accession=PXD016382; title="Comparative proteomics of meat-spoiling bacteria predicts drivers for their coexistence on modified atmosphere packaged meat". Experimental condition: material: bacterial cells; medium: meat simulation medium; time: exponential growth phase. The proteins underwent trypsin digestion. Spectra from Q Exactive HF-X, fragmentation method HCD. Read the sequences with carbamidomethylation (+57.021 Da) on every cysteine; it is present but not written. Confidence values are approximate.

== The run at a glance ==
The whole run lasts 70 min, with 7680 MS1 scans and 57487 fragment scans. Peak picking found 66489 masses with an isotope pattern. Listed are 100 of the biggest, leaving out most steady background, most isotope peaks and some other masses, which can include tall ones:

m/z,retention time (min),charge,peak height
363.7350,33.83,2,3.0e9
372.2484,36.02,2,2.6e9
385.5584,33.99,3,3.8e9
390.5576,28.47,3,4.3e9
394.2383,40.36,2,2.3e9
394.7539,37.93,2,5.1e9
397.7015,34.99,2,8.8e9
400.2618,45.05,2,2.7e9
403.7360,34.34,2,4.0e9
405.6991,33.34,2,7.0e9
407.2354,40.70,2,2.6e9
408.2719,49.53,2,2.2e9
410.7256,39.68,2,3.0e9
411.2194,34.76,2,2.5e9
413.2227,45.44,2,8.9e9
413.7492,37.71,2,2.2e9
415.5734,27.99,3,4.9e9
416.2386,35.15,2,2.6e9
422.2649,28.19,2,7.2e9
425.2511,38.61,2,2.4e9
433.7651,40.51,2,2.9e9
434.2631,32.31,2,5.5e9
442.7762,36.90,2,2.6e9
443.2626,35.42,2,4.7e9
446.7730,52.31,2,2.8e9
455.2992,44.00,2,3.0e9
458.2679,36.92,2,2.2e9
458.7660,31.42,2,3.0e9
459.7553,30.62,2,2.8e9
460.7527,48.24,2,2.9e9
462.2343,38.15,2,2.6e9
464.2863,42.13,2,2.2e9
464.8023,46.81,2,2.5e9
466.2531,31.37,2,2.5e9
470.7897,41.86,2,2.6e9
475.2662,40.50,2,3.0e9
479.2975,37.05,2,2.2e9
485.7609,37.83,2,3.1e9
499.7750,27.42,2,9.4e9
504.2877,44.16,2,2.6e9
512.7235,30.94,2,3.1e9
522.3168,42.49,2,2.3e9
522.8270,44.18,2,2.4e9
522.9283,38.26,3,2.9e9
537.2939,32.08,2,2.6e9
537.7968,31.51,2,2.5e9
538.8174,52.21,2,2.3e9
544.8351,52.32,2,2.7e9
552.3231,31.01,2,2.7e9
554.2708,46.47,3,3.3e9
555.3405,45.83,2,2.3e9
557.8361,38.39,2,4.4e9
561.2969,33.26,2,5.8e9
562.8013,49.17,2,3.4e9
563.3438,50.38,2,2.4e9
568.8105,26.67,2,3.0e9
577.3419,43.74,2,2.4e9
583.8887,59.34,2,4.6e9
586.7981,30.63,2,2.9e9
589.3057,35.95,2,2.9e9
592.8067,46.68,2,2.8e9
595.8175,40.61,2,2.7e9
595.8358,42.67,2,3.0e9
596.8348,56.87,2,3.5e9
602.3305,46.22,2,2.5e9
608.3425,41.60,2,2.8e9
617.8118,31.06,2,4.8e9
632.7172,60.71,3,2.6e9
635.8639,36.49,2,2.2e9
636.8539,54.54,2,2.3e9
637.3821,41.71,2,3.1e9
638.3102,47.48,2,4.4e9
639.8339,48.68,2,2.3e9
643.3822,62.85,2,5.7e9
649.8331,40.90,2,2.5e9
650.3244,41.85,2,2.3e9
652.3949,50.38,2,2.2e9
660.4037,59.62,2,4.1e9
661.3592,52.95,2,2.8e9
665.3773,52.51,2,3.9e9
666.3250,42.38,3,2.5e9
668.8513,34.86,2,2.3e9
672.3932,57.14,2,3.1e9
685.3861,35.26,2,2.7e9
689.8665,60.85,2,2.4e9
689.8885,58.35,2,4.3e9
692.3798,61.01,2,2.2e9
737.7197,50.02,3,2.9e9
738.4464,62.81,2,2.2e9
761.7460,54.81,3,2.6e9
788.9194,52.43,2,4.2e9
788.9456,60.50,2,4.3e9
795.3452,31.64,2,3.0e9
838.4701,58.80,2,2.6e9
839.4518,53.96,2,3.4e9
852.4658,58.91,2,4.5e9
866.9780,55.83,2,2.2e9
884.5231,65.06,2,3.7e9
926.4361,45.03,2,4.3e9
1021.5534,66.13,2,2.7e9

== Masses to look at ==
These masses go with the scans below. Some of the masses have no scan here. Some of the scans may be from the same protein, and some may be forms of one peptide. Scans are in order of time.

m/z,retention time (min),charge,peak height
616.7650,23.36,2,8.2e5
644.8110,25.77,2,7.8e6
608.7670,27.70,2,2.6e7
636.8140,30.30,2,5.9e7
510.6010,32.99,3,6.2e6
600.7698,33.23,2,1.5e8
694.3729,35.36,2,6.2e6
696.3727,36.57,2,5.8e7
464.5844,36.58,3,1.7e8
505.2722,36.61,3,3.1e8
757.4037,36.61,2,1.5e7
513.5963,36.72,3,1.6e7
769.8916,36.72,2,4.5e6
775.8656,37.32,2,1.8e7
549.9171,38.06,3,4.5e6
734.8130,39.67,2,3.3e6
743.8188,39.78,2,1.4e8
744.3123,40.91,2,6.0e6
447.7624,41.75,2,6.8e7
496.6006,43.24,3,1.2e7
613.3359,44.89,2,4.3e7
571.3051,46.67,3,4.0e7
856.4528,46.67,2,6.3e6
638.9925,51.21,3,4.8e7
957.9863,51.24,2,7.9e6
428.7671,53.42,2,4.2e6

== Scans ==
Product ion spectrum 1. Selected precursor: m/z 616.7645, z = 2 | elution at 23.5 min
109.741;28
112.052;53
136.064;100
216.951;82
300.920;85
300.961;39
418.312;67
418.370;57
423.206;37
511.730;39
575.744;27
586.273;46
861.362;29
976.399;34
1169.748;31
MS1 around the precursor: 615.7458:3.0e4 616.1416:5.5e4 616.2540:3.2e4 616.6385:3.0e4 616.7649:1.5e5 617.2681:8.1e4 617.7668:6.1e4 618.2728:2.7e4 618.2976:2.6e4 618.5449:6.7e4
Suggested sequence: AGQDM[+15.9949]QYTM[+15.9949]R
Match confidence: 90%
Source protein: Chaperone protein DnaJ (dnaJ, A0A1D2LEQ7)
Peak assignments:
109.741;28 <n/a>
112.052;53 <n/a>
136.064;100 <n/a>
216.951;82 <n/a>
300.920;85 <n/a>
300.961;39 <n/a>
418.312;67 <n/a>
418.370;57 <n/a>
423.206;37 <y3>
511.730;39 <n/a>
575.744;27 <n/a>
586.273;46 <y4>
861.362;29 <y6>
976.399;34 <y7>
1169.748;31 <n/a>

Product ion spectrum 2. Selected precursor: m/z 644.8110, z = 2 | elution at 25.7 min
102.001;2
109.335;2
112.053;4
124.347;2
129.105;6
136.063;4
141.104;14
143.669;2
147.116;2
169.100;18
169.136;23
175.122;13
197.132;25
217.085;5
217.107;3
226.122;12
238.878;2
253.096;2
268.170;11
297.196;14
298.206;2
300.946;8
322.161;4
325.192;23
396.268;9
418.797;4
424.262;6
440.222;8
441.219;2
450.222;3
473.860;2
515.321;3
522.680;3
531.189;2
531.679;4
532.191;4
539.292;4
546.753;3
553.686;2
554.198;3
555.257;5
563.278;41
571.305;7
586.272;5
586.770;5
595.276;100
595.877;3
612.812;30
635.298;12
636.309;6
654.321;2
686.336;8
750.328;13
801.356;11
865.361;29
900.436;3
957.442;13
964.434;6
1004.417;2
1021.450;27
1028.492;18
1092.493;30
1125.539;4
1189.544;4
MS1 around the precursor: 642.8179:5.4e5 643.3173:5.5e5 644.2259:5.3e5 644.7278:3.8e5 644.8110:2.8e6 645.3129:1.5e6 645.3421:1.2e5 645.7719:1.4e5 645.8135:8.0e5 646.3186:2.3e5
Suggested sequence: VPAGVDDGQQM[+15.9949]R
Match confidence: 99%
Source protein: Chaperone protein DnaJ (dnaJ, A0A1D2LEQ7)
Peak assignments:
102.001;2 <n/a>
109.335;2 <n/a>
112.053;4 <n/a>
124.347;2 <n/a>
129.105;6 <n/a>
136.063;4 <n/a>
141.104;14 <internal PA-28>
143.669;2 <n/a>
147.116;2 <n/a>
169.100;18 <internal PA>
169.136;23 <a2>
175.122;13 <y1>
197.132;25 <b2>
217.085;5 <n/a>
217.107;3 <n/a>
226.122;12 <internal PAG>
238.878;2 <n/a>
253.096;2 <n/a>
268.170;11 <b3>
297.196;14 <a4>
298.206;2 <n/a>
300.946;8 <n/a>
322.161;4 <y2>
325.192;23 <b4>
396.268;9 <a5>
418.797;4 <n/a>
424.262;6 <b5>
440.222;8 <internal PAGVD>
441.219;2 <n/a>
450.222;3 <y3>
473.860;2 <n/a>
515.321;3 <n/a>
522.680;3 <n/a>
531.189;2 <n/a>
531.679;4 <n/a>
532.191;4 <n/a>
539.292;4 <b6>
546.753;3 <y10^2>
553.686;2 <n/a>
554.198;3 <n/a>
555.257;5 <n/a>
563.278;41 <y11-64^2>
571.305;7 <y5-64>
586.272;5 <y11-18^2>
586.770;5 <y11-17^2>
595.276;100 <y11^2>
595.877;3 <n/a>
612.812;30 <parent-64^2>
635.298;12 <y5>
636.309;6 <b7-18>
654.321;2 <b7>
686.336;8 <y6-64>
750.328;13 <y6>
801.356;11 <y7-64>
865.361;29 <y7>
900.436;3 <y8-64>
957.442;13 <n/a>
964.434;6 <y8>
1004.417;2 <y9-17>
1021.450;27 <y9>
1028.492;18 <y10-64>
1092.493;30 <y10>
1125.539;4 <y11-64>
1189.544;4 <y11>

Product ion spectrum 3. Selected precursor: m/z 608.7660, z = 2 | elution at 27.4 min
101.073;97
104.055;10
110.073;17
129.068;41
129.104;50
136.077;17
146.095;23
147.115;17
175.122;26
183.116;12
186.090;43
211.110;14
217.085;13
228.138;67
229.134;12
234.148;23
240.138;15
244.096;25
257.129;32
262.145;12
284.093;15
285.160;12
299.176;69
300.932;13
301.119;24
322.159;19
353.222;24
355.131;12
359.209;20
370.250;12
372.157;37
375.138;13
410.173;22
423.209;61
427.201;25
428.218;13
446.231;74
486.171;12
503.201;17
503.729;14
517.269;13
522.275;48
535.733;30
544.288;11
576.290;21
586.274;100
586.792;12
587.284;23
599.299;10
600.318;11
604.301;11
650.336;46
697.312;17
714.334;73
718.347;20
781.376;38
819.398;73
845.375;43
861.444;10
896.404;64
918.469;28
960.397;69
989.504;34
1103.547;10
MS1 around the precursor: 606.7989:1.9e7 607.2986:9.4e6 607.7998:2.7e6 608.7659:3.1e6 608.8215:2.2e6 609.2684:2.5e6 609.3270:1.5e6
Against scan 1, this peptide measures about 16.00 Da lighter. Shared peaks include that scan's y3 and y4. Shifted by that mass: scan 1's y6 to 845.375.
Suggested sequence: AGQDMQYTM[+15.9949]R
Match confidence: 99%
Source protein: Chaperone protein DnaJ (dnaJ, A0A1D2LEQ7)
Peak assignments:
101.073;97 <a2>
104.055;10 <imm. M>
110.073;17 <n/a>
129.068;41 <b2>
129.104;50 <n/a>
136.077;17 <imm. Y>
146.095;23 <n/a>
147.115;17 <n/a>
175.122;26 <y1>
183.116;12 <n/a>
186.090;43 <n/a>
211.110;14 <n/a>
217.085;13 <n/a>
228.138;67 <n/a>
229.134;12 <a3>
234.148;23 <n/a>
240.138;15 <n/a>
244.096;25 <n/a>
257.129;32 <b3>
262.145;12 <n/a>
284.093;15 <n/a>
285.160;12 <n/a>
299.176;69 <n/a>
300.932;13 <n/a>
301.119;24 <internal GQD>
322.159;19 <y2>
353.222;24 <n/a>
355.131;12 <b4-17>
359.209;20 <y3-64>
370.250;12 <n/a>
372.157;37 <b4>
375.138;13 <internal QDM>
410.173;22 <n/a>
423.209;61 <y3>
427.201;25 <n/a>
428.218;13 <n/a>
446.231;74 <n/a>
486.171;12 <b5-17>
503.201;17 <b5>
503.729;14 <n/a>
517.269;13 <n/a>
522.275;48 <y4-64>
535.733;30 <y8-18^2>
544.288;11 <n/a>
576.290;21 <n/a>
586.274;100 <y4>
586.792;12 <n/a>
587.284;23 <n/a>
599.299;10 <n/a>
600.318;11 <n/a>
604.301;11 <n/a>
650.336;46 <y5-64>
697.312;17 <y5-17>
714.334;73 <y5>
718.347;20 <n/a>
781.376;38 <y6-64>
819.398;73 <n/a>
845.375;43 <y6>
861.444;10 <n/a>
896.404;64 <y7-64>
918.469;28 <n/a>
960.397;69 <n/a>
989.504;34 <n/a>
1103.547;10 <n/a>

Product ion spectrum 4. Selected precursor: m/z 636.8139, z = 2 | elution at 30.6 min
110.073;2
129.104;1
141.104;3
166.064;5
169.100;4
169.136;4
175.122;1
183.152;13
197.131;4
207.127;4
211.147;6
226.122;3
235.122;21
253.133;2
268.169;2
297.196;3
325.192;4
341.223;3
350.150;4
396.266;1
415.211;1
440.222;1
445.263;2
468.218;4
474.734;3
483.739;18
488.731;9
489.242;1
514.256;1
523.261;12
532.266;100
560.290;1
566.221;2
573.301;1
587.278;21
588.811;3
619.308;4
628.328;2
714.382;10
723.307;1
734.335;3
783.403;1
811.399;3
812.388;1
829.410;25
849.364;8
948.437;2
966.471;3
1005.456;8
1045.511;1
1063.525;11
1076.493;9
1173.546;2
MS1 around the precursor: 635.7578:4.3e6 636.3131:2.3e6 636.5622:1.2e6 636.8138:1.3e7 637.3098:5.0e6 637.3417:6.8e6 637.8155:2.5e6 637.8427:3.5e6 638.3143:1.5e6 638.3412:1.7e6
Against scan 2, the neutral mass is about 15.99 Da lighter. Shared peaks include that scan's b2, b3, b4 and y1. Shifted by that mass: that scan's y5 to 619.308, y6 to 734.335, y7 to 849.364, y8 to 948.437, y9 to 1005.456.
Suggested sequence: VPAGVDDGQQMR
Match confidence: 99%
Source protein: Chaperone protein DnaJ (dnaJ, A0A1D2LEQ7)
Peak assignments:
110.073;2 <n/a>
129.104;1 <n/a>
141.104;3 <n/a>
166.064;5 <n/a>
169.100;4 <n/a>
169.136;4 <a2>
175.122;1 <y1>
183.152;13 <n/a>
197.131;4 <b2>
207.127;4 <n/a>
211.147;6 <n/a>
226.122;3 <n/a>
235.122;21 <n/a>
253.133;2 <n/a>
268.169;2 <b3>
297.196;3 <a4>
325.192;4 <b4>
341.223;3 <n/a>
350.150;4 <n/a>
396.266;1 <n/a>
415.211;1 <n/a>
440.222;1 <n/a>
445.263;2 <n/a>
468.218;4 <n/a>
474.734;3 <n/a>
483.739;18 <n/a>
488.731;9 <n/a>
489.242;1 <n/a>
514.256;1 <n/a>
523.261;12 <n/a>
532.266;100 <n/a>
560.290;1 <n/a>
566.221;2 <n/a>
573.301;1 <n/a>
587.278;21 <y11^2>
588.811;3 <n/a>
619.308;4 <y5>
628.328;2 <n/a>
714.382;10 <n/a>
723.307;1 <n/a>
734.335;3 <y6>
783.403;1 <n/a>
811.399;3 <n/a>
812.388;1 <n/a>
829.410;25 <n/a>
849.364;8 <y7>
948.437;2 <y8>
966.471;3 <n/a>
1005.456;8 <y9>
1045.511;1 <n/a>
1063.525;11 <n/a>
1076.493;9 <y10>
1173.546;2 <y11>

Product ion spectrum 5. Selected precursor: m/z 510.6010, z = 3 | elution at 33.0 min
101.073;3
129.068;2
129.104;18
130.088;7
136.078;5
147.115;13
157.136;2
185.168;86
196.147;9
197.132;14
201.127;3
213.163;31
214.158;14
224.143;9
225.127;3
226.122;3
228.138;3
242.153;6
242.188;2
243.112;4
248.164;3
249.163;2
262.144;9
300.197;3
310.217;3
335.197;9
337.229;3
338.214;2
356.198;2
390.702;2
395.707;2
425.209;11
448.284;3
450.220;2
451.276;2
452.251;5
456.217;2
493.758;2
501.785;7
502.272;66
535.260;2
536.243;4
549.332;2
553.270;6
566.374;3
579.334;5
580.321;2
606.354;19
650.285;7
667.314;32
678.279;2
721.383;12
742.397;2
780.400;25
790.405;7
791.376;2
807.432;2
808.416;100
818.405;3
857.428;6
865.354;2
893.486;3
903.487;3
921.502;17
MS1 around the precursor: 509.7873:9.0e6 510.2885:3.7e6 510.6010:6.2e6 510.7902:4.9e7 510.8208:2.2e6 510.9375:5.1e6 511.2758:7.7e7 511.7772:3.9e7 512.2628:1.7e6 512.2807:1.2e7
Suggested sequence: LKVPAGVDDGQQM[+15.9949]R
Match confidence: 40%
Source protein: Chaperone protein DnaJ (dnaJ, A0A1D2LEQ7), if the peptide is right
Peak assignments:
101.073;3 <n/a>
129.068;2 <n/a>
129.104;18 <n/a>
130.088;7 <n/a>
136.078;5 <n/a>
147.115;13 <n/a>
157.136;2 <n/a>
185.168;86 <n/a>
196.147;9 <n/a>
197.132;14 <n/a>
201.127;3 <n/a>
213.163;31 <n/a>
214.158;14 <n/a>
224.143;9 <n/a>
225.127;3 <n/a>
226.122;3 <n/a>
228.138;3 <n/a>
242.153;6 <n/a>
242.188;2 <b2>
243.112;4 <n/a>
248.164;3 <n/a>
249.163;2 <n/a>
262.144;9 <n/a>
300.197;3 <n/a>
310.217;3 <n/a>
335.197;9 <n/a>
337.229;3 <n/a>
338.214;2 <n/a>
356.198;2 <n/a>
390.702;2 <n/a>
395.707;2 <n/a>
425.209;11 <n/a>
448.284;3 <n/a>
450.220;2 <y3>
451.276;2 <n/a>
452.251;5 <n/a>
456.217;2 <n/a>
493.758;2 <n/a>
501.785;7 <n/a>
502.272;66 <n/a>
535.260;2 <n/a>
536.243;4 <n/a>
549.332;2 <b6-17>
553.270;6 <n/a>
566.374;3 <b6>
579.334;5 <n/a>
580.321;2 <n/a>
606.354;19 <n/a>
650.285;7 <n/a>
667.314;32 <n/a>
678.279;2 <n/a>
721.383;12 <n/a>
742.397;2 <n/a>
780.400;25 <n/a>
790.405;7 <n/a>
791.376;2 <n/a>
807.432;2 <n/a>
808.416;100 <n/a>
818.405;3 <n/a>
857.428;6 <n/a>
865.354;2 <y7>
893.486;3 <n/a>
903.487;3 <n/a>
921.502;17 <n/a>

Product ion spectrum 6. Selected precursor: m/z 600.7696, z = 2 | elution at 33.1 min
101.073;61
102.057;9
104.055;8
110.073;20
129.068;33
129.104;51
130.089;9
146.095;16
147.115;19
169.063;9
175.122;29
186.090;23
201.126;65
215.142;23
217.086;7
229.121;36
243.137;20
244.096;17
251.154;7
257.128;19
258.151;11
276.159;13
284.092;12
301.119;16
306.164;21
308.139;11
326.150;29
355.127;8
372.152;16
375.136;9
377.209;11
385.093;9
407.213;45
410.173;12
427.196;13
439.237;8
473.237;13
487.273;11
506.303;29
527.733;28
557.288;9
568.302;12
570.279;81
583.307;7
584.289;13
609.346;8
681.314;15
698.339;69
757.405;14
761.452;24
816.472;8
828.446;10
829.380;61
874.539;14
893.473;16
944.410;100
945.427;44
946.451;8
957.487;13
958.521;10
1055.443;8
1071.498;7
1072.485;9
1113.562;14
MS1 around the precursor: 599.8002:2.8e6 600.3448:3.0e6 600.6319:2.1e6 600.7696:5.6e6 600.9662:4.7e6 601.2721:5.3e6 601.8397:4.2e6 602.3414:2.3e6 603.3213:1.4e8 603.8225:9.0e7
Compared with scan 3, the neutral mass is about 15.99 Da lighter. Shared peaks include scan 3's b2, b3 and y1. Shifted by that mass: that scan's y2 to 306.164, y3 to 407.213, y4 to 570.279, y5 to 698.339, y6 to 829.380.
Suggested sequence: AGQDMQYTMR
Match confidence: 99%
Source protein: Chaperone protein DnaJ (dnaJ, A0A1D2LEQ7)
Peak assignments:
101.073;61 <a2>
102.057;9 <n/a>
104.055;8 <imm. M>
110.073;20 <n/a>
129.068;33 <b2>
129.104;51 <n/a>
130.089;9 <n/a>
146.095;16 <n/a>
147.115;19 <n/a>
169.063;9 <n/a>
175.122;29 <y1>
186.090;23 <internal GQ>
201.126;65 <n/a>
215.142;23 <n/a>
217.086;7 <n/a>
229.121;36 <n/a>
243.137;20 <n/a>
244.096;17 <internal QD>
251.154;7 <n/a>
257.128;19 <b3>
258.151;11 <n/a>
276.159;13 <n/a>
284.092;12 <n/a>
301.119;16 <internal GQD>
306.164;21 <y2>
308.139;11 <n/a>
326.150;29 <n/a>
355.127;8 <b4-17>
372.152;16 <n/a>
375.136;9 <internal QDM>
377.209;11 <n/a>
385.093;9 <n/a>
407.213;45 <y3>
410.173;12 <n/a>
427.196;13 <n/a>
439.237;8 <n/a>
473.237;13 <n/a>
487.273;11 <n/a>
506.303;29 <n/a>
527.733;28 <y8-18^2>
557.288;9 <n/a>
568.302;12 <n/a>
570.279;81 <y4>
583.307;7 <n/a>
584.289;13 <n/a>
609.346;8 <n/a>
681.314;15 <y5-17>
698.339;69 <y5>
757.405;14 <n/a>
761.452;24 <n/a>
816.472;8 <n/a>
828.446;10 <n/a>
829.380;61 <y6>
874.539;14 <n/a>
893.473;16 <n/a>
944.410;100 <y7>
945.427;44 <n/a>
946.451;8 <n/a>
957.487;13 <n/a>
958.521;10 <n/a>
1055.443;8 <y8-17>
1071.498;7 <n/a>
1072.485;9 <n/a>
1113.562;14 <n/a>
Probable second peptide in the scan: TSHISVVVTEK (2+, m/z 600.34): y1 147.115, y2 276.159, b3 326.150, y3 377.209, b4 439.237, y7 761.452, y8 874.539

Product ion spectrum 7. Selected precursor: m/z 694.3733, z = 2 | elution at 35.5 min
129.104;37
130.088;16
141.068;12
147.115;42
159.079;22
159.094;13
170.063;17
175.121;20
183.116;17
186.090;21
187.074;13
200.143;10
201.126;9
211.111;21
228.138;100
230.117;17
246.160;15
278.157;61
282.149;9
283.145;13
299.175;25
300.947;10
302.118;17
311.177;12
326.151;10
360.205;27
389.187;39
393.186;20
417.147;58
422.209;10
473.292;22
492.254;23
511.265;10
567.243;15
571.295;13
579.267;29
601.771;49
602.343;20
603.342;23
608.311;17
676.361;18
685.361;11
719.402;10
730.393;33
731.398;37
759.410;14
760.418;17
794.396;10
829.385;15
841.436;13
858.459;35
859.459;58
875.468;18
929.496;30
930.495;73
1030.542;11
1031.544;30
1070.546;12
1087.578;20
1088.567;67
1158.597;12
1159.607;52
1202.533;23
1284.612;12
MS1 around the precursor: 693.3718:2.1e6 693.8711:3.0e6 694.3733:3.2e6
Suggested sequence: QATGGTPTLDSLAR
Match confidence: 70%
Source protein: ATP-dependent Clp protease ATP-binding subunit (RAK27_12115, A0AAW9JXQ5, Carnobacterium maltaromaticum), if the peptide is right
Peak assignments:
129.104;37 <n/a>
130.088;16 <n/a>
141.068;12 <n/a>
147.115;42 <n/a>
159.079;22 <n/a>
159.094;13 <n/a>
170.063;17 <n/a>
175.121;20 <y1>
183.116;17 <n/a>
186.090;21 <n/a>
187.074;13 <n/a>
200.143;10 <n/a>
201.126;9 <n/a>
211.111;21 <n/a>
228.138;100 <n/a>
230.117;17 <n/a>
246.160;15 <y2>
278.157;61 <n/a>
282.149;9 <n/a>
283.145;13 <b3-18>
299.175;25 <n/a>
300.947;10 <n/a>
302.118;17 <n/a>
311.177;12 <n/a>
326.151;10 <n/a>
360.205;27 <n/a>
389.187;39 <n/a>
393.186;20 <n/a>
417.147;58 <n/a>
422.209;10 <n/a>
473.292;22 <n/a>
492.254;23 <n/a>
511.265;10 <n/a>
567.243;15 <n/a>
571.295;13 <n/a>
579.267;29 <n/a>
601.771;49 <n/a>
602.343;20 <n/a>
603.342;23 <n/a>
608.311;17 <n/a>
676.361;18 <n/a>
685.361;11 <parent-18^2>
719.402;10 <n/a>
730.393;33 <n/a>
731.398;37 <n/a>
759.410;14 <n/a>
760.418;17 <n/a>
794.396;10 <n/a>
829.385;15 <n/a>
841.436;13 <n/a>
858.459;35 <n/a>
859.459;58 <n/a>
875.468;18 <n/a>
929.496;30 <n/a>
930.495;73 <n/a>
1030.542;11 <y10>
1031.544;30 <n/a>
1070.546;12 <y11-17>
1087.578;20 <y11>
1088.567;67 <n/a>
1158.597;12 <n/a>
1159.607;52 <n/a>
1202.533;23 <n/a>
1284.612;12 <n/a>

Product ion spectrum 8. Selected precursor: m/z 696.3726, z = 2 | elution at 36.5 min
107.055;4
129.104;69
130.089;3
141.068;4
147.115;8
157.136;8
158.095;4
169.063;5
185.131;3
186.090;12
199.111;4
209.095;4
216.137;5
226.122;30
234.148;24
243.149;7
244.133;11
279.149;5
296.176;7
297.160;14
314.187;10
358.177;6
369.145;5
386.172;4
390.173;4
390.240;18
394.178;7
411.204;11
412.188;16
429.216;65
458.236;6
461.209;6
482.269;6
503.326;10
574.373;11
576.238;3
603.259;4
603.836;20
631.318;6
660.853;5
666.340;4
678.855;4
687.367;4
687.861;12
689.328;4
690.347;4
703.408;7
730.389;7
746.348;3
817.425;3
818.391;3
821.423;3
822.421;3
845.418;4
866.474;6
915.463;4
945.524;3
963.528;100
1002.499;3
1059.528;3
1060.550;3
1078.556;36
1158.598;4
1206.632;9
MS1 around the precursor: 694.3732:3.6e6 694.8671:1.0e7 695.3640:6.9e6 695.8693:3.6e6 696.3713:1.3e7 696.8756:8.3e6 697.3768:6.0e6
Suggested sequence: ANKDPYEALGVSK
Match confidence: 99%
Source protein: Chaperone protein DnaJ (dnaJ, A0A1D2LEQ7)
Peak assignments:
107.055;4 <n/a>
129.104;69 <y1-18>
130.089;3 <y1-17>
141.068;4 <n/a>
147.115;8 <y1>
157.136;8 <internal AL-28>
158.095;4 <a2>
169.063;5 <b2-17>
185.131;3 <internal AL>
186.090;12 <b2>
199.111;4 <n/a>
209.095;4 <n/a>
216.137;5 <y2-18>
226.122;30 <n/a>
234.148;24 <y2>
243.149;7 <internal NK>
244.133;11 <internal KD>
279.149;5 <n/a>
296.176;7 <b3-18>
297.160;14 <b3-17>
314.187;10 <b3>
358.177;6 <internal NKD>
369.145;5 <n/a>
386.172;4 <n/a>
390.173;4 <internal PYE>
390.240;18 <y4>
394.178;7 <n/a>
411.204;11 <b4-18>
412.188;16 <b4-17>
429.216;65 <b4>
458.236;6 <n/a>
461.209;6 <internal PYEA>
482.269;6 <y9^2>
503.326;10 <y5>
574.373;11 <n/a>
576.238;3 <n/a>
603.259;4 <n/a>
603.836;20 <y11^2>
631.318;6 <internal PYEALG>
660.853;5 <y12^2>
666.340;4 <n/a>
678.855;4 <n/a>
687.367;4 <parent-18^2>
687.861;12 <parent-17^2>
689.328;4 <n/a>
690.347;4 <n/a>
703.408;7 <y7>
730.389;7 <n/a>
746.348;3 <n/a>
817.425;3 <n/a>
818.391;3 <n/a>
821.423;3 <n/a>
822.421;3 <n/a>
845.418;4 <n/a>
866.474;6 <y8>
915.463;4 <n/a>
945.524;3 <y9-18>
963.528;100 <y9>
1002.499;3 <b9>
1059.528;3 <b10>
1060.550;3 <y10-18>
1078.556;36 <y10>
1158.598;4 <b11>
1206.632;9 <n/a>

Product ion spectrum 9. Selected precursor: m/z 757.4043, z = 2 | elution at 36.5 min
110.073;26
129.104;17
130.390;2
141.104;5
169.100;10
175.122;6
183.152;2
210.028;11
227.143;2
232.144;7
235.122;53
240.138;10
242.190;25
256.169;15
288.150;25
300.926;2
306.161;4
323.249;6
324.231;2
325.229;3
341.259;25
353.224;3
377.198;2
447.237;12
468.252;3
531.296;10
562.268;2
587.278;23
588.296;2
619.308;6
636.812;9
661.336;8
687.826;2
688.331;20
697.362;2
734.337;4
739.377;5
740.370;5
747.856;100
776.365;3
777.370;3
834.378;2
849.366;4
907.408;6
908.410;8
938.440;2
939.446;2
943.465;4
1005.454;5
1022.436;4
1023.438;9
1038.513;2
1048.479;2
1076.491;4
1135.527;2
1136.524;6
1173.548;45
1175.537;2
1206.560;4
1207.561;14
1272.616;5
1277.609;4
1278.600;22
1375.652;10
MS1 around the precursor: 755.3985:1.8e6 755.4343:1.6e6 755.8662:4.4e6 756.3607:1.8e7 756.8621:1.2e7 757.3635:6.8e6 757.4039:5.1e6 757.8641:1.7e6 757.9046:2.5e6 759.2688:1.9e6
Against scan 4, the neutral mass is about 241.18 Da heavier. Shared peaks include scan 4's y1, y5, y6, y7, y9, y10, y11 and y11^2.
Suggested sequence: LKVPAGVDDGQQMR
Match confidence: 99%
Source protein: Chaperone protein DnaJ (dnaJ, A0A1D2LEQ7)
Peak assignments:
110.073;26 <n/a>
129.104;17 <n/a>
130.390;2 <n/a>
141.104;5 <n/a>
169.100;10 <n/a>
175.122;6 <y1>
183.152;2 <n/a>
210.028;11 <n/a>
227.143;2 <n/a>
232.144;7 <n/a>
235.122;53 <n/a>
240.138;10 <n/a>
242.190;25 <b2>
256.169;15 <n/a>
288.150;25 <n/a>
300.926;2 <n/a>
306.161;4 <y2>
323.249;6 <b3-18>
324.231;2 <b3-17>
325.229;3 <internal KVP>
341.259;25 <b3>
353.224;3 <n/a>
377.198;2 <n/a>
447.237;12 <n/a>
468.252;3 <b10-17^2>
531.296;10 <n/a>
562.268;2 <n/a>
587.278;23 <y11^2>
588.296;2 <n/a>
619.308;6 <y5>
636.812;9 <y12^2>
661.336;8 <b13-18^2>
687.826;2 <n/a>
688.331;20 <n/a>
697.362;2 <n/a>
734.337;4 <y6>
739.377;5 <n/a>
740.370;5 <n/a>
747.856;100 <n/a>
776.365;3 <n/a>
777.370;3 <n/a>
834.378;2 <n/a>
849.366;4 <y7>
907.408;6 <n/a>
908.410;8 <n/a>
938.440;2 <n/a>
939.446;2 <n/a>
943.465;4 <n/a>
1005.454;5 <y9>
1022.436;4 <n/a>
1023.438;9 <n/a>
1038.513;2 <n/a>
1048.479;2 <n/a>
1076.491;4 <y10>
1135.527;2 <n/a>
1136.524;6 <n/a>
1173.548;45 <y11>
1175.537;2 <n/a>
1206.560;4 <n/a>
1207.561;14 <n/a>
1272.616;5 <y12>
1277.609;4 <n/a>
1278.600;22 <n/a>
1375.652;10 <n/a>

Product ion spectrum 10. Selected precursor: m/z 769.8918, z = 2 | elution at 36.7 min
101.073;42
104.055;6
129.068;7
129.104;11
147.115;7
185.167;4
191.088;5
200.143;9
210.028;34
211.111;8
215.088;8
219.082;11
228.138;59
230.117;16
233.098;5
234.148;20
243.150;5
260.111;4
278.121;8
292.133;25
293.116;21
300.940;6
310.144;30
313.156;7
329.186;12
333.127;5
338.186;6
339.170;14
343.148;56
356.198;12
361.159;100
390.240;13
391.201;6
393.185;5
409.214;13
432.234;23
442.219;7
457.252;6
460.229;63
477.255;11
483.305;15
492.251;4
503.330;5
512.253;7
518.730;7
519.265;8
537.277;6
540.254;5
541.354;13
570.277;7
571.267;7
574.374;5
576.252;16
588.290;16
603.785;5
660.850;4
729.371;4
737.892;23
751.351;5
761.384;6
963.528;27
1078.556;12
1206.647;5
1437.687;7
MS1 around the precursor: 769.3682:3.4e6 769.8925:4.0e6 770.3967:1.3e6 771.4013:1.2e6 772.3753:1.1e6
Compared with scan 8, this peptide measures about 147.04 Da heavier. Recurring here: that scan's y1, y2, y4, y5, y9, y10 and y12^2. Shifted by that mass: scan 8's b2 to 333.127 (b3 here), b4 to 576.252 (b5 here).
Suggested sequence: M[+15.9949]ANKDPYEALGVSK
Match confidence: 99%
Source protein: Chaperone protein DnaJ (dnaJ, A0A1D2LEQ7)
Peak assignments:
101.073;42 <n/a>
104.055;6 <imm. M>
129.068;7 <n/a>
129.104;11 <y1-18>
147.115;7 <y1>
185.167;4 <n/a>
191.088;5 <a2>
200.143;9 <n/a>
210.028;34 <n/a>
211.111;8 <n/a>
215.088;8 <n/a>
219.082;11 <b2>
228.138;59 <n/a>
230.117;16 <n/a>
233.098;5 <n/a>
234.148;20 <y2>
243.150;5 <n/a>
260.111;4 <n/a>
278.121;8 <n/a>
292.133;25 <n/a>
293.116;21 <n/a>
300.940;6 <n/a>
310.144;30 <n/a>
313.156;7 <n/a>
329.186;12 <n/a>
333.127;5 <b3>
338.186;6 <n/a>
339.170;14 <n/a>
343.148;56 <n/a>
356.198;12 <n/a>
361.159;100 <n/a>
390.240;13 <y4>
391.201;6 <n/a>
393.185;5 <n/a>
409.214;13 <n/a>
432.234;23 <n/a>
442.219;7 <n/a>
457.252;6 <n/a>
460.229;63 <n/a>
477.255;11 <n/a>
483.305;15 <n/a>
492.251;4 <n/a>
503.330;5 <y5>
512.253;7 <b5-64>
518.730;7 <b9^2>
519.265;8 <n/a>
537.277;6 <n/a>
540.254;5 <n/a>
541.354;13 <n/a>
570.277;7 <n/a>
571.267;7 <n/a>
574.374;5 <n/a>
576.252;16 <b5>
588.290;16 <n/a>
603.785;5 <b11^2>
660.850;4 <y12^2>
729.371;4 <n/a>
737.892;23 <parent-64^2>
751.351;5 <n/a>
761.384;6 <n/a>
963.528;27 <y9>
1078.556;12 <y10>
1206.647;5 <y11>
1437.687;7 <n/a>

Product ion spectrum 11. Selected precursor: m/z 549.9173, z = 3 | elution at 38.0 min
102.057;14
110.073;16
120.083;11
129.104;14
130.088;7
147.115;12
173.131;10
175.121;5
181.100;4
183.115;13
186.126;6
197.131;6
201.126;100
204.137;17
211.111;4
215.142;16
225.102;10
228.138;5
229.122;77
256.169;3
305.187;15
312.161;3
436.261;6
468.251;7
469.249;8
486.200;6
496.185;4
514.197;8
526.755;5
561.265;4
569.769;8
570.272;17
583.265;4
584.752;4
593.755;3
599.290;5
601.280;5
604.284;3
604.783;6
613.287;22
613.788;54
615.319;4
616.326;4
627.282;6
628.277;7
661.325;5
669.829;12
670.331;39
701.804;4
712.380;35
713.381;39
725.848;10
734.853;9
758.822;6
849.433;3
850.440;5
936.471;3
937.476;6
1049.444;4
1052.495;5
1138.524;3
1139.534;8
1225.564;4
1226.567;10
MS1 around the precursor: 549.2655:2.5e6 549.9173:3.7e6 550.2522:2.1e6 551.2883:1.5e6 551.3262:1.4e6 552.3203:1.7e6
Suggested sequence: unknown

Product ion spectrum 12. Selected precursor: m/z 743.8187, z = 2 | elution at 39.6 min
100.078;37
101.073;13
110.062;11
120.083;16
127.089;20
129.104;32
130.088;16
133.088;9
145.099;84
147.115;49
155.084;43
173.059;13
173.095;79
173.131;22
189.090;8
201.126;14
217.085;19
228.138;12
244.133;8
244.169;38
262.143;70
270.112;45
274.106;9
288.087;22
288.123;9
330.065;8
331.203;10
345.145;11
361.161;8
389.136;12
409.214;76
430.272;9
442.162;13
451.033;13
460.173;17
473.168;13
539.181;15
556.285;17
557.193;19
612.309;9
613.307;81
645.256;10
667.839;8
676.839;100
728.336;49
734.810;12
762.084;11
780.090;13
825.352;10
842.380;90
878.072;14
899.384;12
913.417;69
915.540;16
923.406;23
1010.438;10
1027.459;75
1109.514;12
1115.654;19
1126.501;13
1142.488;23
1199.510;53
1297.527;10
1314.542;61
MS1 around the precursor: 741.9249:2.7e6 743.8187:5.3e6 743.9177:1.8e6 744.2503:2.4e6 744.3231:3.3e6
Suggested sequence: ATDGDNANDGFFDK
Match confidence: 99%
Source protein: Chaperone protein DnaJ (dnaJ, A0A1D2LEQ7)
Peak assignments:
100.078;37 <n/a>
101.073;13 <n/a>
110.062;11 <n/a>
120.083;16 <imm. F>
127.089;20 <n/a>
129.104;32 <y1-18>
130.088;16 <y1-17>
133.088;9 <n/a>
145.099;84 <a2>
147.115;49 <y1>
155.084;43 <b2-18>
173.059;13 <internal DG>
173.095;79 <b2>
173.131;22 <n/a>
189.090;8 <internal TD-28>
201.126;14 <n/a>
217.085;19 <internal TD>
228.138;12 <n/a>
244.133;8 <y2-18>
244.169;38 <n/a>
262.143;70 <y2>
270.112;45 <b3-18>
274.106;9 <internal TDG>
288.087;22 <internal DGD>
288.123;9 <b3>
330.065;8 <n/a>
331.203;10 <n/a>
345.145;11 <b4>
361.161;8 <n/a>
389.136;12 <internal TDGD>
409.214;76 <y3>
430.272;9 <n/a>
442.162;13 <b5-18>
451.033;13 <n/a>
460.173;17 <b5>
473.168;13 <n/a>
539.181;15 <n/a>
556.285;17 <y4>
557.193;19 <b6-17>
612.309;9 <n/a>
613.307;81 <y5>
645.256;10 <b7>
667.839;8 <n/a>
676.839;100 <n/a>
728.336;49 <y6>
734.810;12 <parent-18^2>
762.084;11 <n/a>
780.090;13 <n/a>
825.352;10 <y7-17>
842.380;90 <y7>
878.072;14 <n/a>
899.384;12 <n/a>
913.417;69 <y8>
915.540;16 <n/a>
923.406;23 <n/a>
1010.438;10 <y9-17>
1027.459;75 <y9>
1109.514;12 <n/a>
1115.654;19 <n/a>
1126.501;13 <n/a>
1142.488;23 <y10>
1199.510;53 <y11>
1297.527;10 <n/a>
1314.542;61 <y12>

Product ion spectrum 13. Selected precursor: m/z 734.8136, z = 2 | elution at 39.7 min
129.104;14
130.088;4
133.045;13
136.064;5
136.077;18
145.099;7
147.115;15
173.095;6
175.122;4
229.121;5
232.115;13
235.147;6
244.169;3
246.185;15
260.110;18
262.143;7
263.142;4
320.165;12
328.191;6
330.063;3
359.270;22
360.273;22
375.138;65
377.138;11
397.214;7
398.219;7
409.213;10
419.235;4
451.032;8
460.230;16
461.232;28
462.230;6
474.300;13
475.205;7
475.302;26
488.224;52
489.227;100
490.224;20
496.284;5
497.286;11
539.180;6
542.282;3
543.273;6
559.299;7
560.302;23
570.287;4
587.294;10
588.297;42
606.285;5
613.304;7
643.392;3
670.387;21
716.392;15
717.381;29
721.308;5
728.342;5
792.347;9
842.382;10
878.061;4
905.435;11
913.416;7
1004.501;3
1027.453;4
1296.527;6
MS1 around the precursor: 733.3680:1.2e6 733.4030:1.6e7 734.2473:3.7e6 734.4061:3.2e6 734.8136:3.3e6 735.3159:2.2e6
Suggested sequence: ATD[-18.0106]GDNANDGFFDK
Match confidence: 20%
Other possibilities: ATDGD[-18.0106]NANDGFFDK (20%)
Positional isomers that this scan does not fully resolve.
Source protein: Chaperone protein DnaJ (dnaJ, A0A1D2LEQ7), if the peptide is right
Peak assignments for the leading candidate:
129.104;14 <y1-18>
130.088;4 <y1-17>
133.045;13 <n/a>
136.064;5 <n/a>
136.077;18 <n/a>
145.099;7 <a2>
147.115;15 <y1>
173.095;6 <b2>
175.122;4 <n/a>
229.121;5 <n/a>
232.115;13 <n/a>
235.147;6 <n/a>
244.169;3 <n/a>
246.185;15 <n/a>
260.110;18 <n/a>
262.143;7 <y2>
263.142;4 <n/a>
320.165;12 <n/a>
328.191;6 <n/a>
330.063;3 <n/a>
359.270;22 <n/a>
360.273;22 <n/a>
375.138;65 <n/a>
377.138;11 <n/a>
397.214;7 <n/a>
398.219;7 <n/a>
409.213;10 <y3>
419.235;4 <n/a>
451.032;8 <n/a>
460.230;16 <n/a>
461.232;28 <n/a>
462.230;6 <n/a>
474.300;13 <n/a>
475.205;7 <n/a>
475.302;26 <n/a>
488.224;52 <n/a>
489.227;100 <n/a>
490.224;20 <n/a>
496.284;5 <n/a>
497.286;11 <n/a>
539.180;6 <b6-17>
542.282;3 <n/a>
543.273;6 <n/a>
559.299;7 <n/a>
560.302;23 <n/a>
570.287;4 <n/a>
587.294;10 <n/a>
588.297;42 <n/a>
606.285;5 <n/a>
613.304;7 <y5>
643.392;3 <n/a>
670.387;21 <n/a>
716.392;15 <n/a>
717.381;29 <n/a>
721.308;5 <n/a>
728.342;5 <y6>
792.347;9 <n/a>
842.382;10 <y7>
878.061;4 <n/a>
905.435;11 <n/a>
913.416;7 <y8>
1004.501;3 <n/a>
1027.453;4 <y9>
1296.527;6 <y12>

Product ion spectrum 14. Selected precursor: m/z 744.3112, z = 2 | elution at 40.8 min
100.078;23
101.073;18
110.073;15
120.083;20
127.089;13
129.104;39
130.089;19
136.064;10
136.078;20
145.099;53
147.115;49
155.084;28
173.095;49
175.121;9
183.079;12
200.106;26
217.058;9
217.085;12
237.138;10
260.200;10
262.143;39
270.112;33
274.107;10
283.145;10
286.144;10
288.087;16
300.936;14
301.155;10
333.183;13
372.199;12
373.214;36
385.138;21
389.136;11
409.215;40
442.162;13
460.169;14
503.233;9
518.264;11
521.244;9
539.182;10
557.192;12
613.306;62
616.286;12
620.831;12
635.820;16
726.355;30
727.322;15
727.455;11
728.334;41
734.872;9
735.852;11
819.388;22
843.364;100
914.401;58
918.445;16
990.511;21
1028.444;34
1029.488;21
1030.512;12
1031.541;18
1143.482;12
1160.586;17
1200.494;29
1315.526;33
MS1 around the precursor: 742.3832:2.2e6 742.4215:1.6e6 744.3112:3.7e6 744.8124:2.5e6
Relative to scan 12, the neutral mass is about 0.98 Da heavier. Shared peaks include scan 12's b2, b5, y1, y2, y3, y5 and y6. Shifted by that mass: that scan's y7 to 843.364, y8 to 914.401, y9 to 1028.444, y10 to 1143.482, y11 to 1200.494.
Suggested sequence: ATDGDNAN[+0.9840]DGFFDK
Match confidence: 99%
Source protein: Chaperone protein DnaJ (dnaJ, A0A1D2LEQ7)
Peak assignments:
100.078;23 <n/a>
101.073;18 <n/a>
110.073;15 <n/a>
120.083;20 <imm. F>
127.089;13 <n/a>
129.104;39 <y1-18>
130.089;19 <y1-17>
136.064;10 <n/a>
136.078;20 <n/a>
145.099;53 <a2>
147.115;49 <y1>
155.084;28 <b2-18>
173.095;49 <b2>
175.121;9 <n/a>
183.079;12 <n/a>
200.106;26 <n/a>
217.058;9 <n/a>
217.085;12 <internal TD>
237.138;10 <n/a>
260.200;10 <n/a>
262.143;39 <y2>
270.112;33 <b3-18>
274.107;10 <internal TDG>
283.145;10 <n/a>
286.144;10 <n/a>
288.087;16 <internal DGD>
300.936;14 <n/a>
301.155;10 <n/a>
333.183;13 <n/a>
372.199;12 <n/a>
373.214;36 <n/a>
385.138;21 <n/a>
389.136;11 <internal TDGD>
409.215;40 <y3>
442.162;13 <b5-18>
460.169;14 <b5>
503.233;9 <n/a>
518.264;11 <n/a>
521.244;9 <n/a>
539.182;10 <n/a>
557.192;12 <b6-17>
613.306;62 <y5>
616.286;12 <n/a>
620.831;12 <n/a>
635.820;16 <n/a>
726.355;30 <n/a>
727.322;15 <n/a>
727.455;11 <n/a>
728.334;41 <y6>
734.872;9 <n/a>
735.852;11 <n/a>
819.388;22 <n/a>
843.364;100 <y7>
914.401;58 <y8>
918.445;16 <n/a>
990.511;21 <n/a>
1028.444;34 <y9>
1029.488;21 <n/a>
1030.512;12 <n/a>
1031.541;18 <n/a>
1143.482;12 <y10>
1160.586;17 <n/a>
1200.494;29 <y11>
1315.526;33 <y12>

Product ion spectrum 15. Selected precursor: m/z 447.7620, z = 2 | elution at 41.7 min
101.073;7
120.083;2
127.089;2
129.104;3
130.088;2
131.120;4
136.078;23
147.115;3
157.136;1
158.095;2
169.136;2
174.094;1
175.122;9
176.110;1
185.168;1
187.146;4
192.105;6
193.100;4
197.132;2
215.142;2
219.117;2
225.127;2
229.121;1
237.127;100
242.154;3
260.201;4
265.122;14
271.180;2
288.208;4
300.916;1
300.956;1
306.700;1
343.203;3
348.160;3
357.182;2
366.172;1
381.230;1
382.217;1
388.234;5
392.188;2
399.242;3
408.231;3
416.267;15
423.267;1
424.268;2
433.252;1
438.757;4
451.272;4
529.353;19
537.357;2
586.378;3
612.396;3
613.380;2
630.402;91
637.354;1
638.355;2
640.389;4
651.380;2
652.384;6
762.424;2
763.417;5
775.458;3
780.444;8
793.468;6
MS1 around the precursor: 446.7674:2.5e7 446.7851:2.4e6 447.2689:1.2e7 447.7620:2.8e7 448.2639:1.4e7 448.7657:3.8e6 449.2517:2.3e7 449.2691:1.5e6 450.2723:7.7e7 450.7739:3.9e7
Suggested sequence: TYTIQLR
Match confidence: 99%
Source protein: Peptide ABC transporter substrate-binding protein (CNY62_02685, A0A1D2LUF9)
Peak assignments:
101.073;7 <imm. Q>
120.083;2 <n/a>
127.089;2 <n/a>
129.104;3 <n/a>
130.088;2 <n/a>
131.120;4 <n/a>
136.078;23 <imm. Y>
147.115;3 <n/a>
157.136;1 <n/a>
158.095;2 <y1-17>
169.136;2 <n/a>
174.094;1 <n/a>
175.122;9 <y1>
176.110;1 <n/a>
185.168;1 <n/a>
187.146;4 <internal TI-28>
192.105;6 <n/a>
193.100;4 <n/a>
197.132;2 <internal TI-18>
215.142;2 <internal TI>
219.117;2 <n/a>
225.127;2 <n/a>
229.121;1 <n/a>
237.127;100 <a2>
242.154;3 <internal IQ>
260.201;4 <n/a>
265.122;14 <b2>
271.180;2 <y2-17>
288.208;4 <y2>
300.916;1 <n/a>
300.956;1 <n/a>
306.700;1 <y5-18^2>
343.203;3 <internal TIQ>
348.160;3 <b3-18>
357.182;2 <n/a>
366.172;1 <b3>
381.230;1 <n/a>
382.217;1 <n/a>
388.234;5 <y6-18^2>
392.188;2 <n/a>
399.242;3 <y3-17>
408.231;3 <n/a>
416.267;15 <y3>
423.267;1 <n/a>
424.268;2 <n/a>
433.252;1 <n/a>
438.757;4 <parent-18^2>
451.272;4 <n/a>
529.353;19 <y4>
537.357;2 <n/a>
586.378;3 <n/a>
612.396;3 <y5-18>
613.380;2 <y5-17>
630.402;91 <y5>
637.354;1 <n/a>
638.355;2 <n/a>
640.389;4 <n/a>
651.380;2 <n/a>
652.384;6 <n/a>
762.424;2 <n/a>
763.417;5 <n/a>
775.458;3 <y6-18>
780.444;8 <n/a>
793.468;6 <y6>

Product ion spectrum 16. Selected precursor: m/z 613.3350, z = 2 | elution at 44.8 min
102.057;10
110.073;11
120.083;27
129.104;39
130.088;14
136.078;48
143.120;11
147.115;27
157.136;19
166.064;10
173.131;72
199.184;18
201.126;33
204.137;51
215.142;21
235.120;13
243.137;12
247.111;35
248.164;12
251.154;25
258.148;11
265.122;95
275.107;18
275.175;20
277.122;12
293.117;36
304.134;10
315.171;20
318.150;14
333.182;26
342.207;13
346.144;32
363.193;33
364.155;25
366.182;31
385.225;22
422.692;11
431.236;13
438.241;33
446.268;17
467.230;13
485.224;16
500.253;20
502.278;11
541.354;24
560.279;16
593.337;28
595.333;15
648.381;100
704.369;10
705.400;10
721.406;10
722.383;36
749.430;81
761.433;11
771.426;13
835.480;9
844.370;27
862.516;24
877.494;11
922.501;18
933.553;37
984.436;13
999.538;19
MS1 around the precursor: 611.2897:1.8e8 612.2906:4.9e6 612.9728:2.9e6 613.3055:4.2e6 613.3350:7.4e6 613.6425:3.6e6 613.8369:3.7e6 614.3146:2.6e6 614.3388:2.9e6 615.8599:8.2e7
Suggested sequence: EYAITPLYQK
Match confidence: 99%
Source protein: Peptide ABC transporter substrate-binding protein (CNY62_02685, A0A1D2LUF9)
Peak assignments:
102.057;10 <a1>
110.073;11 <n/a>
120.083;27 <n/a>
129.104;39 <y1-18>
130.088;14 <y1-17>
136.078;48 <imm. Y>
143.120;11 <n/a>
147.115;27 <y1>
157.136;19 <n/a>
166.064;10 <n/a>
173.131;72 <n/a>
199.184;18 <n/a>
201.126;33 <n/a>
204.137;51 <n/a>
215.142;21 <n/a>
235.120;13 <n/a>
243.137;12 <n/a>
247.111;35 <n/a>
248.164;12 <n/a>
251.154;25 <n/a>
258.148;11 <y2-17>
265.122;95 <a2>
275.107;18 <b2-18>
275.175;20 <y2>
277.122;12 <n/a>
293.117;36 <b2>
304.134;10 <n/a>
315.171;20 <n/a>
318.150;14 <n/a>
333.182;26 <n/a>
342.207;13 <n/a>
346.144;32 <b3-18>
363.193;33 <n/a>
364.155;25 <b3>
366.182;31 <n/a>
385.225;22 <n/a>
422.692;11 <n/a>
431.236;13 <n/a>
438.241;33 <y3>
446.268;17 <n/a>
467.230;13 <n/a>
485.224;16 <n/a>
500.253;20 <n/a>
502.278;11 <n/a>
541.354;24 <n/a>
560.279;16 <b5-18>
593.337;28 <n/a>
595.333;15 <n/a>
648.381;100 <y5>
704.369;10 <n/a>
705.400;10 <n/a>
721.406;10 <n/a>
722.383;36 <n/a>
749.430;81 <y6>
761.433;11 <n/a>
771.426;13 <n/a>
835.480;9 <n/a>
844.370;27 <n/a>
862.516;24 <y7>
877.494;11 <n/a>
922.501;18 <n/a>
933.553;37 <y8>
984.436;13 <n/a>
999.538;19 <n/a>
Probable second peptide in the scan: M[+15.9949]SHISTGGGASLEFIEGK (3+, m/z 612.97): y2 204.137, y3 333.182, y4 446.268, b4 485.224, y5 593.337, y6 722.383, b9 844.370, y8 922.501

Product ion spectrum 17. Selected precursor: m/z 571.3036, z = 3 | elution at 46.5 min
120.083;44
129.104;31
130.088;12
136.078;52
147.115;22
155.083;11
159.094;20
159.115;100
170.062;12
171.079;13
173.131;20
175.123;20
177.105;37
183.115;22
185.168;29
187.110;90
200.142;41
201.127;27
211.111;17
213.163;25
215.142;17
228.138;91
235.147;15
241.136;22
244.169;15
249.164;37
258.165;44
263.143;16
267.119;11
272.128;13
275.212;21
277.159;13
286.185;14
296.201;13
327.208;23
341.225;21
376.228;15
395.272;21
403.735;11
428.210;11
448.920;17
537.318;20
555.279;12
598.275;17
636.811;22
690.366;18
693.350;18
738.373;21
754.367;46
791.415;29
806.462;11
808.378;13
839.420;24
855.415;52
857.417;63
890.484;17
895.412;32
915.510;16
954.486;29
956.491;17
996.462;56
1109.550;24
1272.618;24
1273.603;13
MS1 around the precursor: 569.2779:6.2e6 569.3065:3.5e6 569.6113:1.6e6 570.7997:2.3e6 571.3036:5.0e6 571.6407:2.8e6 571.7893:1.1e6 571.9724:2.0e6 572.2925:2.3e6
Suggested sequence: INLVYLTSDSDTDKK
Match confidence: 99%
Source protein: Peptide ABC transporter substrate-binding protein (CNY62_02685, A0A1D2LUF9)
Peak assignments:
120.083;44 <n/a>
129.104;31 <y1-18>
130.088;12 <y1-17>
136.078;52 <imm. Y>
147.115;22 <y1>
155.083;11 <n/a>
159.094;20 <n/a>
159.115;100 <n/a>
170.062;12 <n/a>
171.079;13 <n/a>
173.131;20 <n/a>
175.123;20 <n/a>
177.105;37 <n/a>
183.115;22 <n/a>
185.168;29 <n/a>
187.110;90 <y3-17^2>
200.142;41 <a2>
201.127;27 <n/a>
211.111;17 <b2-17>
213.163;25 <n/a>
215.142;17 <n/a>
228.138;91 <b2>
235.147;15 <n/a>
241.136;22 <n/a>
244.169;15 <n/a>
249.164;37 <n/a>
258.165;44 <n/a>
263.143;16 <n/a>
267.119;11 <n/a>
272.128;13 <n/a>
275.212;21 <y2>
277.159;13 <n/a>
286.185;14 <n/a>
296.201;13 <n/a>
327.208;23 <internal NLV>
341.225;21 <b3>
376.228;15 <internal LVY>
395.272;21 <n/a>
403.735;11 <n/a>
428.210;11 <n/a>
448.920;17 <n/a>
537.318;20 <n/a>
555.279;12 <y10^2>
598.275;17 <n/a>
636.811;22 <y11^2>
690.366;18 <n/a>
693.350;18 <y6>
738.373;21 <n/a>
754.367;46 <n/a>
791.415;29 <n/a>
806.462;11 <n/a>
808.378;13 <y7>
839.420;24 <n/a>
855.415;52 <n/a>
857.417;63 <n/a>
890.484;17 <n/a>
895.412;32 <y8>
915.510;16 <n/a>
954.486;29 <n/a>
956.491;17 <n/a>
996.462;56 <y9>
1109.550;24 <y10>
1272.618;24 <y11>
1273.603;13 <n/a>
Probable second peptide in the scan: SVVTGVEM[+15.9949]FR (2+, m/z 570.80): y1 175.123, y4 598.275, y6 754.367, y7 855.415, y8 954.486

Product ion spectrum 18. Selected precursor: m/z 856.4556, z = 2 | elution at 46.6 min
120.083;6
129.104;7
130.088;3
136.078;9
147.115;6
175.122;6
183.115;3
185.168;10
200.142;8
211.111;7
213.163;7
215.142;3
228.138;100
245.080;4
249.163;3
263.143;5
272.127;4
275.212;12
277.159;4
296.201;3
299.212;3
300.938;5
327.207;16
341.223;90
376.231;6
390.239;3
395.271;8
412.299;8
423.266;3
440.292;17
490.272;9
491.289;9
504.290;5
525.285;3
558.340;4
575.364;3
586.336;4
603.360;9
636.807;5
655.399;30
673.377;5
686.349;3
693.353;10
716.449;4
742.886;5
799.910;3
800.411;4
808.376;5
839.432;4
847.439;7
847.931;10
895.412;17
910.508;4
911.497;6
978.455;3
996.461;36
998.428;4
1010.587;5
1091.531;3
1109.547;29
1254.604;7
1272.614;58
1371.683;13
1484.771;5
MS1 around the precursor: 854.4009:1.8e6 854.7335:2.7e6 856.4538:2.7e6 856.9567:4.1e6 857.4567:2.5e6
The same neutral mass as scan 17, in a different charge state and at about the same time. Recurring here: scan 17's y2, y6, y7, y8, y9, y10, y11 and y11^2.
Suggested sequence: INLVYLTSDSDTDKK
Match confidence: 99%
Source protein: Peptide ABC transporter substrate-binding protein (CNY62_02685, A0A1D2LUF9)
Peak assignments:
120.083;6 <n/a>
129.104;7 <y1-18>
130.088;3 <y1-17>
136.078;9 <imm. Y>
147.115;6 <y1>
175.122;6 <n/a>
183.115;3 <n/a>
185.168;10 <internal LV-28>
200.142;8 <a2>
211.111;7 <b2-17>
213.163;7 <internal LV>
215.142;3 <internal LT>
228.138;100 <b2>
245.080;4 <n/a>
249.163;3 <internal YL-28>
263.143;5 <internal VY>
272.127;4 <n/a>
275.212;12 <y2>
277.159;4 <internal YL>
296.201;3 <n/a>
299.212;3 <n/a>
300.938;5 <n/a>
327.207;16 <internal NLV>
341.223;90 <b3>
376.231;6 <internal LVY>
390.239;3 <y3>
395.271;8 <n/a>
412.299;8 <a4>
423.266;3 <b4-17>
440.292;17 <b4>
490.272;9 <internal NLVY>
491.289;9 <y4>
504.290;5 <n/a>
525.285;3 <n/a>
558.340;4 <n/a>
575.364;3 <a5>
586.336;4 <b5-17>
603.360;9 <b5>
636.807;5 <y11^2>
655.399;30 <n/a>
673.377;5 <n/a>
686.349;3 <y12^2>
693.353;10 <y6>
716.449;4 <b6>
742.886;5 <y13^2>
799.910;3 <y14^2>
800.411;4 <y14^2 13C>
808.376;5 <y7>
839.432;4 <n/a>
847.439;7 <n/a>
847.931;10 <parent-17^2>
895.412;17 <y8>
910.508;4 <n/a>
911.497;6 <n/a>
978.455;3 <y9-18>
996.461;36 <y9>
998.428;4 <n/a>
1010.587;5 <n/a>
1091.531;3 <y10-18>
1109.547;29 <y10>
1254.604;7 <y11-18>
1272.614;58 <y11>
1371.683;13 <y12>
1484.771;5 <y13>

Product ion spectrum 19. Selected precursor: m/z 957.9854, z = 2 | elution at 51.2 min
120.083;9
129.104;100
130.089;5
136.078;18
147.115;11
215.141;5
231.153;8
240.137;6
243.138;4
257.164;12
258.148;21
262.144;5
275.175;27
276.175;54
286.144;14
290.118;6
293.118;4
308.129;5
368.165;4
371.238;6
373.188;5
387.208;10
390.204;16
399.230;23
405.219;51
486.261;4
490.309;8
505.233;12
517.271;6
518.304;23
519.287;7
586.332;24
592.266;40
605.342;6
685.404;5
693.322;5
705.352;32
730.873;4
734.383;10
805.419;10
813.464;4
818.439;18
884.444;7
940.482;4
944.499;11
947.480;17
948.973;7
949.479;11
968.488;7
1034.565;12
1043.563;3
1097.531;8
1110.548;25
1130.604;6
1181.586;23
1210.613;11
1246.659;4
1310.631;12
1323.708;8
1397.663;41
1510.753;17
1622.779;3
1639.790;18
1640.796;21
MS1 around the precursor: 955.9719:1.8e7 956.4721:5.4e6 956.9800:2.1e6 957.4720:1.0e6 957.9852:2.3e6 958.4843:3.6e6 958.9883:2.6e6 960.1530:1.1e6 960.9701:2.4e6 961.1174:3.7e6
Suggested sequence: FKEISEAYEILSDDQK
Match confidence: 99%
Source protein: Chaperone protein DnaJ (dnaJ, A0A1D2LEQ7)
Peak assignments:
120.083;9 <imm. F>
129.104;100 <y1-18>
130.089;5 <y1-17>
136.078;18 <imm. Y>
147.115;11 <y1>
215.141;5 <internal EI-28>
231.153;8 <n/a>
240.137;6 <n/a>
243.138;4 <internal EI>
257.164;12 <y2-18>
258.148;21 <y2-17>
262.144;5 <n/a>
275.175;27 <y2>
276.175;54 <b2>
286.144;14 <n/a>
290.118;6 <n/a>
293.118;4 <internal YE>
308.129;5 <n/a>
368.165;4 <n/a>
371.238;6 <n/a>
373.188;5 <n/a>
387.208;10 <b3-18>
390.204;16 <y3>
399.230;23 <n/a>
405.219;51 <b3>
486.261;4 <n/a>
490.309;8 <a4>
505.233;12 <y4>
517.271;6 <n/a>
518.304;23 <b4>
519.287;7 <internal YEIL>
586.332;24 <n/a>
592.266;40 <y5>
605.342;6 <b5>
685.404;5 <n/a>
693.322;5 <n/a>
705.352;32 <y6>
730.873;4 <n/a>
734.383;10 <b6>
805.419;10 <b7>
813.464;4 <n/a>
818.439;18 <y7>
884.444;7 <y15^2>
940.482;4 <n/a>
944.499;11 <n/a>
947.480;17 <y8>
948.973;7 <parent-18^2>
949.479;11 <parent-17^2>
968.488;7 <b8>
1034.565;12 <n/a>
1043.563;3 <n/a>
1097.531;8 <b9>
1110.548;25 <y9>
1130.604;6 <n/a>
1181.586;23 <y10>
1210.613;11 <b10>
1246.659;4 <n/a>
1310.631;12 <y11>
1323.708;8 <b11>
1397.663;41 <y12>
1510.753;17 <y13>
1622.779;3 <b14-18>
1639.790;18 <y14>
1640.796;21 <b14>

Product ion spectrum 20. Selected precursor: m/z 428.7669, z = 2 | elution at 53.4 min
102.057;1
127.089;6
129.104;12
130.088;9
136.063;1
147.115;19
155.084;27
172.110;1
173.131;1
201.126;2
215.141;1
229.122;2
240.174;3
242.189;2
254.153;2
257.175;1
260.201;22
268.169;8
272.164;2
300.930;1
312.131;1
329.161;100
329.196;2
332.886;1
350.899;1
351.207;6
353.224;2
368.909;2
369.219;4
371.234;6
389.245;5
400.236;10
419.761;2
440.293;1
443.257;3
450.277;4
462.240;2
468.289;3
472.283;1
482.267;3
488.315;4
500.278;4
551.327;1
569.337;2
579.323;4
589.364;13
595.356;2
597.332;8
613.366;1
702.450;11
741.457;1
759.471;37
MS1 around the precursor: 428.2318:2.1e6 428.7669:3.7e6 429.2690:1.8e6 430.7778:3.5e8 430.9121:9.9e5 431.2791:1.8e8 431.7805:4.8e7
Suggested sequence: PGLTVEIK
Match confidence: 99%
Source protein: Peptide ABC transporter substrate-binding protein (CNY62_02685, A0A1D2LUF9)
Peak assignments:
102.057;1 <imm. E>
127.089;6 <a2>
129.104;12 <y1-18>
130.088;9 <y1-17>
136.063;1 <n/a>
147.115;19 <y1>
155.084;27 <b2>
172.110;1 <n/a>
173.131;1 <internal TV-28>
201.126;2 <internal TV>
215.141;1 <internal LT>
229.122;2 <internal VE>
240.174;3 <a3>
242.189;2 <y2-18>
254.153;2 <internal GLT-18>
257.175;1 <n/a>
260.201;22 <y2>
268.169;8 <b3>
272.164;2 <internal GLT>
300.930;1 <n/a>
312.131;1 <n/a>
329.161;100 <n/a>
329.196;2 <n/a>
332.886;1 <n/a>
350.899;1 <n/a>
351.207;6 <b4-18>
353.224;2 <n/a>
368.909;2 <n/a>
369.219;4 <b4>
371.234;6 <y3-18>
389.245;5 <y3>
400.236;10 <n/a>
419.761;2 <parent-18^2>
440.293;1 <a5>
443.257;3 <internal LTVE>
450.277;4 <b5-18>
462.240;2 <n/a>
468.289;3 <b5>
472.283;1 <n/a>
482.267;3 <n/a>
488.315;4 <y4>
500.278;4 <n/a>
551.327;1 <n/a>
569.337;2 <a6>
579.323;4 <b6-18>
589.364;13 <y5>
595.356;2 <n/a>
597.332;8 <b6>
613.366;1 <n/a>
702.450;11 <y6>
741.457;1 <y7-18>
759.471;37 <y7>

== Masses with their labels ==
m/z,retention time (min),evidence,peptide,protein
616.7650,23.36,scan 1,AGQDM[+15.9949]QYTM[+15.9949]R,dnaJ
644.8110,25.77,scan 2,VPAGVDDGQQM[+15.9949]R,dnaJ
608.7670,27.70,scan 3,AGQDMQYTM[+15.9949]R,dnaJ
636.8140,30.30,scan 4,VPAGVDDGQQMR,dnaJ
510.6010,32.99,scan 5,LKVPAGVDDGQQM[+15.9949]R (only a guess),"dnaJ, if the peptide is right"
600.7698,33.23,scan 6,AGQDMQYTMR,dnaJ
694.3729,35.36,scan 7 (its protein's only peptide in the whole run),QATGGTPTLDSLAR (uncertain),"ATP-dependent Clp protease ATP-binding subunit (A0AAW9JXQ5), if the peptide is right (rests on one peptide)"
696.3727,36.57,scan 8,ANKDPYEALGVSK,dnaJ
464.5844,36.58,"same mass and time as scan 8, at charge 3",ANKDPYEALGVSK,dnaJ
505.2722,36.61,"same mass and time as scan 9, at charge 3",LKVPAGVDDGQQMR,dnaJ
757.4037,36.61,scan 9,LKVPAGVDDGQQMR,dnaJ
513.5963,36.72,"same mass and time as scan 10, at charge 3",M[+15.9949]ANKDPYEALGVSK,dnaJ
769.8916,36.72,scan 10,M[+15.9949]ANKDPYEALGVSK,dnaJ
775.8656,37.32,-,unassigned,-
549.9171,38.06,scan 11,unassigned,-
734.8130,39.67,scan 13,ATD[-18.0106]GDNANDGFFDK (only a guess),"dnaJ, if the peptide is right"
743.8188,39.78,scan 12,ATDGDNANDGFFDK,dnaJ
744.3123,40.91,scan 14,ATDGDNAN[+0.9840]DGFFDK,dnaJ
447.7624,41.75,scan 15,TYTIQLR,Peptide ABC transporter substrate-binding protein (A0A1D2LUF9)
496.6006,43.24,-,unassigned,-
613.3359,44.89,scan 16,EYAITPLYQK,Peptide ABC transporter substrate-binding protein (A0A1D2LUF9)
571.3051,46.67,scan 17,INLVYLTSDSDTDKK,Peptide ABC transporter substrate-binding protein (A0A1D2LUF9)
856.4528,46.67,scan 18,INLVYLTSDSDTDKK,Peptide ABC transporter substrate-binding protein (A0A1D2LUF9)
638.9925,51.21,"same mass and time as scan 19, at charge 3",FKEISEAYEILSDDQK,dnaJ
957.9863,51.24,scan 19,FKEISEAYEILSDDQK,dnaJ
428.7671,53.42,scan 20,PGLTVEIK,Peptide ABC transporter substrate-binding protein (A0A1D2LUF9)

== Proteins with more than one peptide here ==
- Scans 1, 2, 3, 4, 6, 8, 9, 10, 12, 14 and 19: 7 peptides of Chaperone protein DnaJ (dnaJ, A0A1D2LEQ7). These scans cover residues 1-14, 46-61, 115-124, 161-174 and 294-307 of its 315 residues. Scans 5 and 13 may belong here too.
- Scans 15, 16, 17, 18 and 20: 4 peptides of Peptide ABC transporter substrate-binding protein (CNY62_02685, A0A1D2LUF9). These scans cover residues 99-105, 389-403, 417-424 and 510-519 of its 549 residues.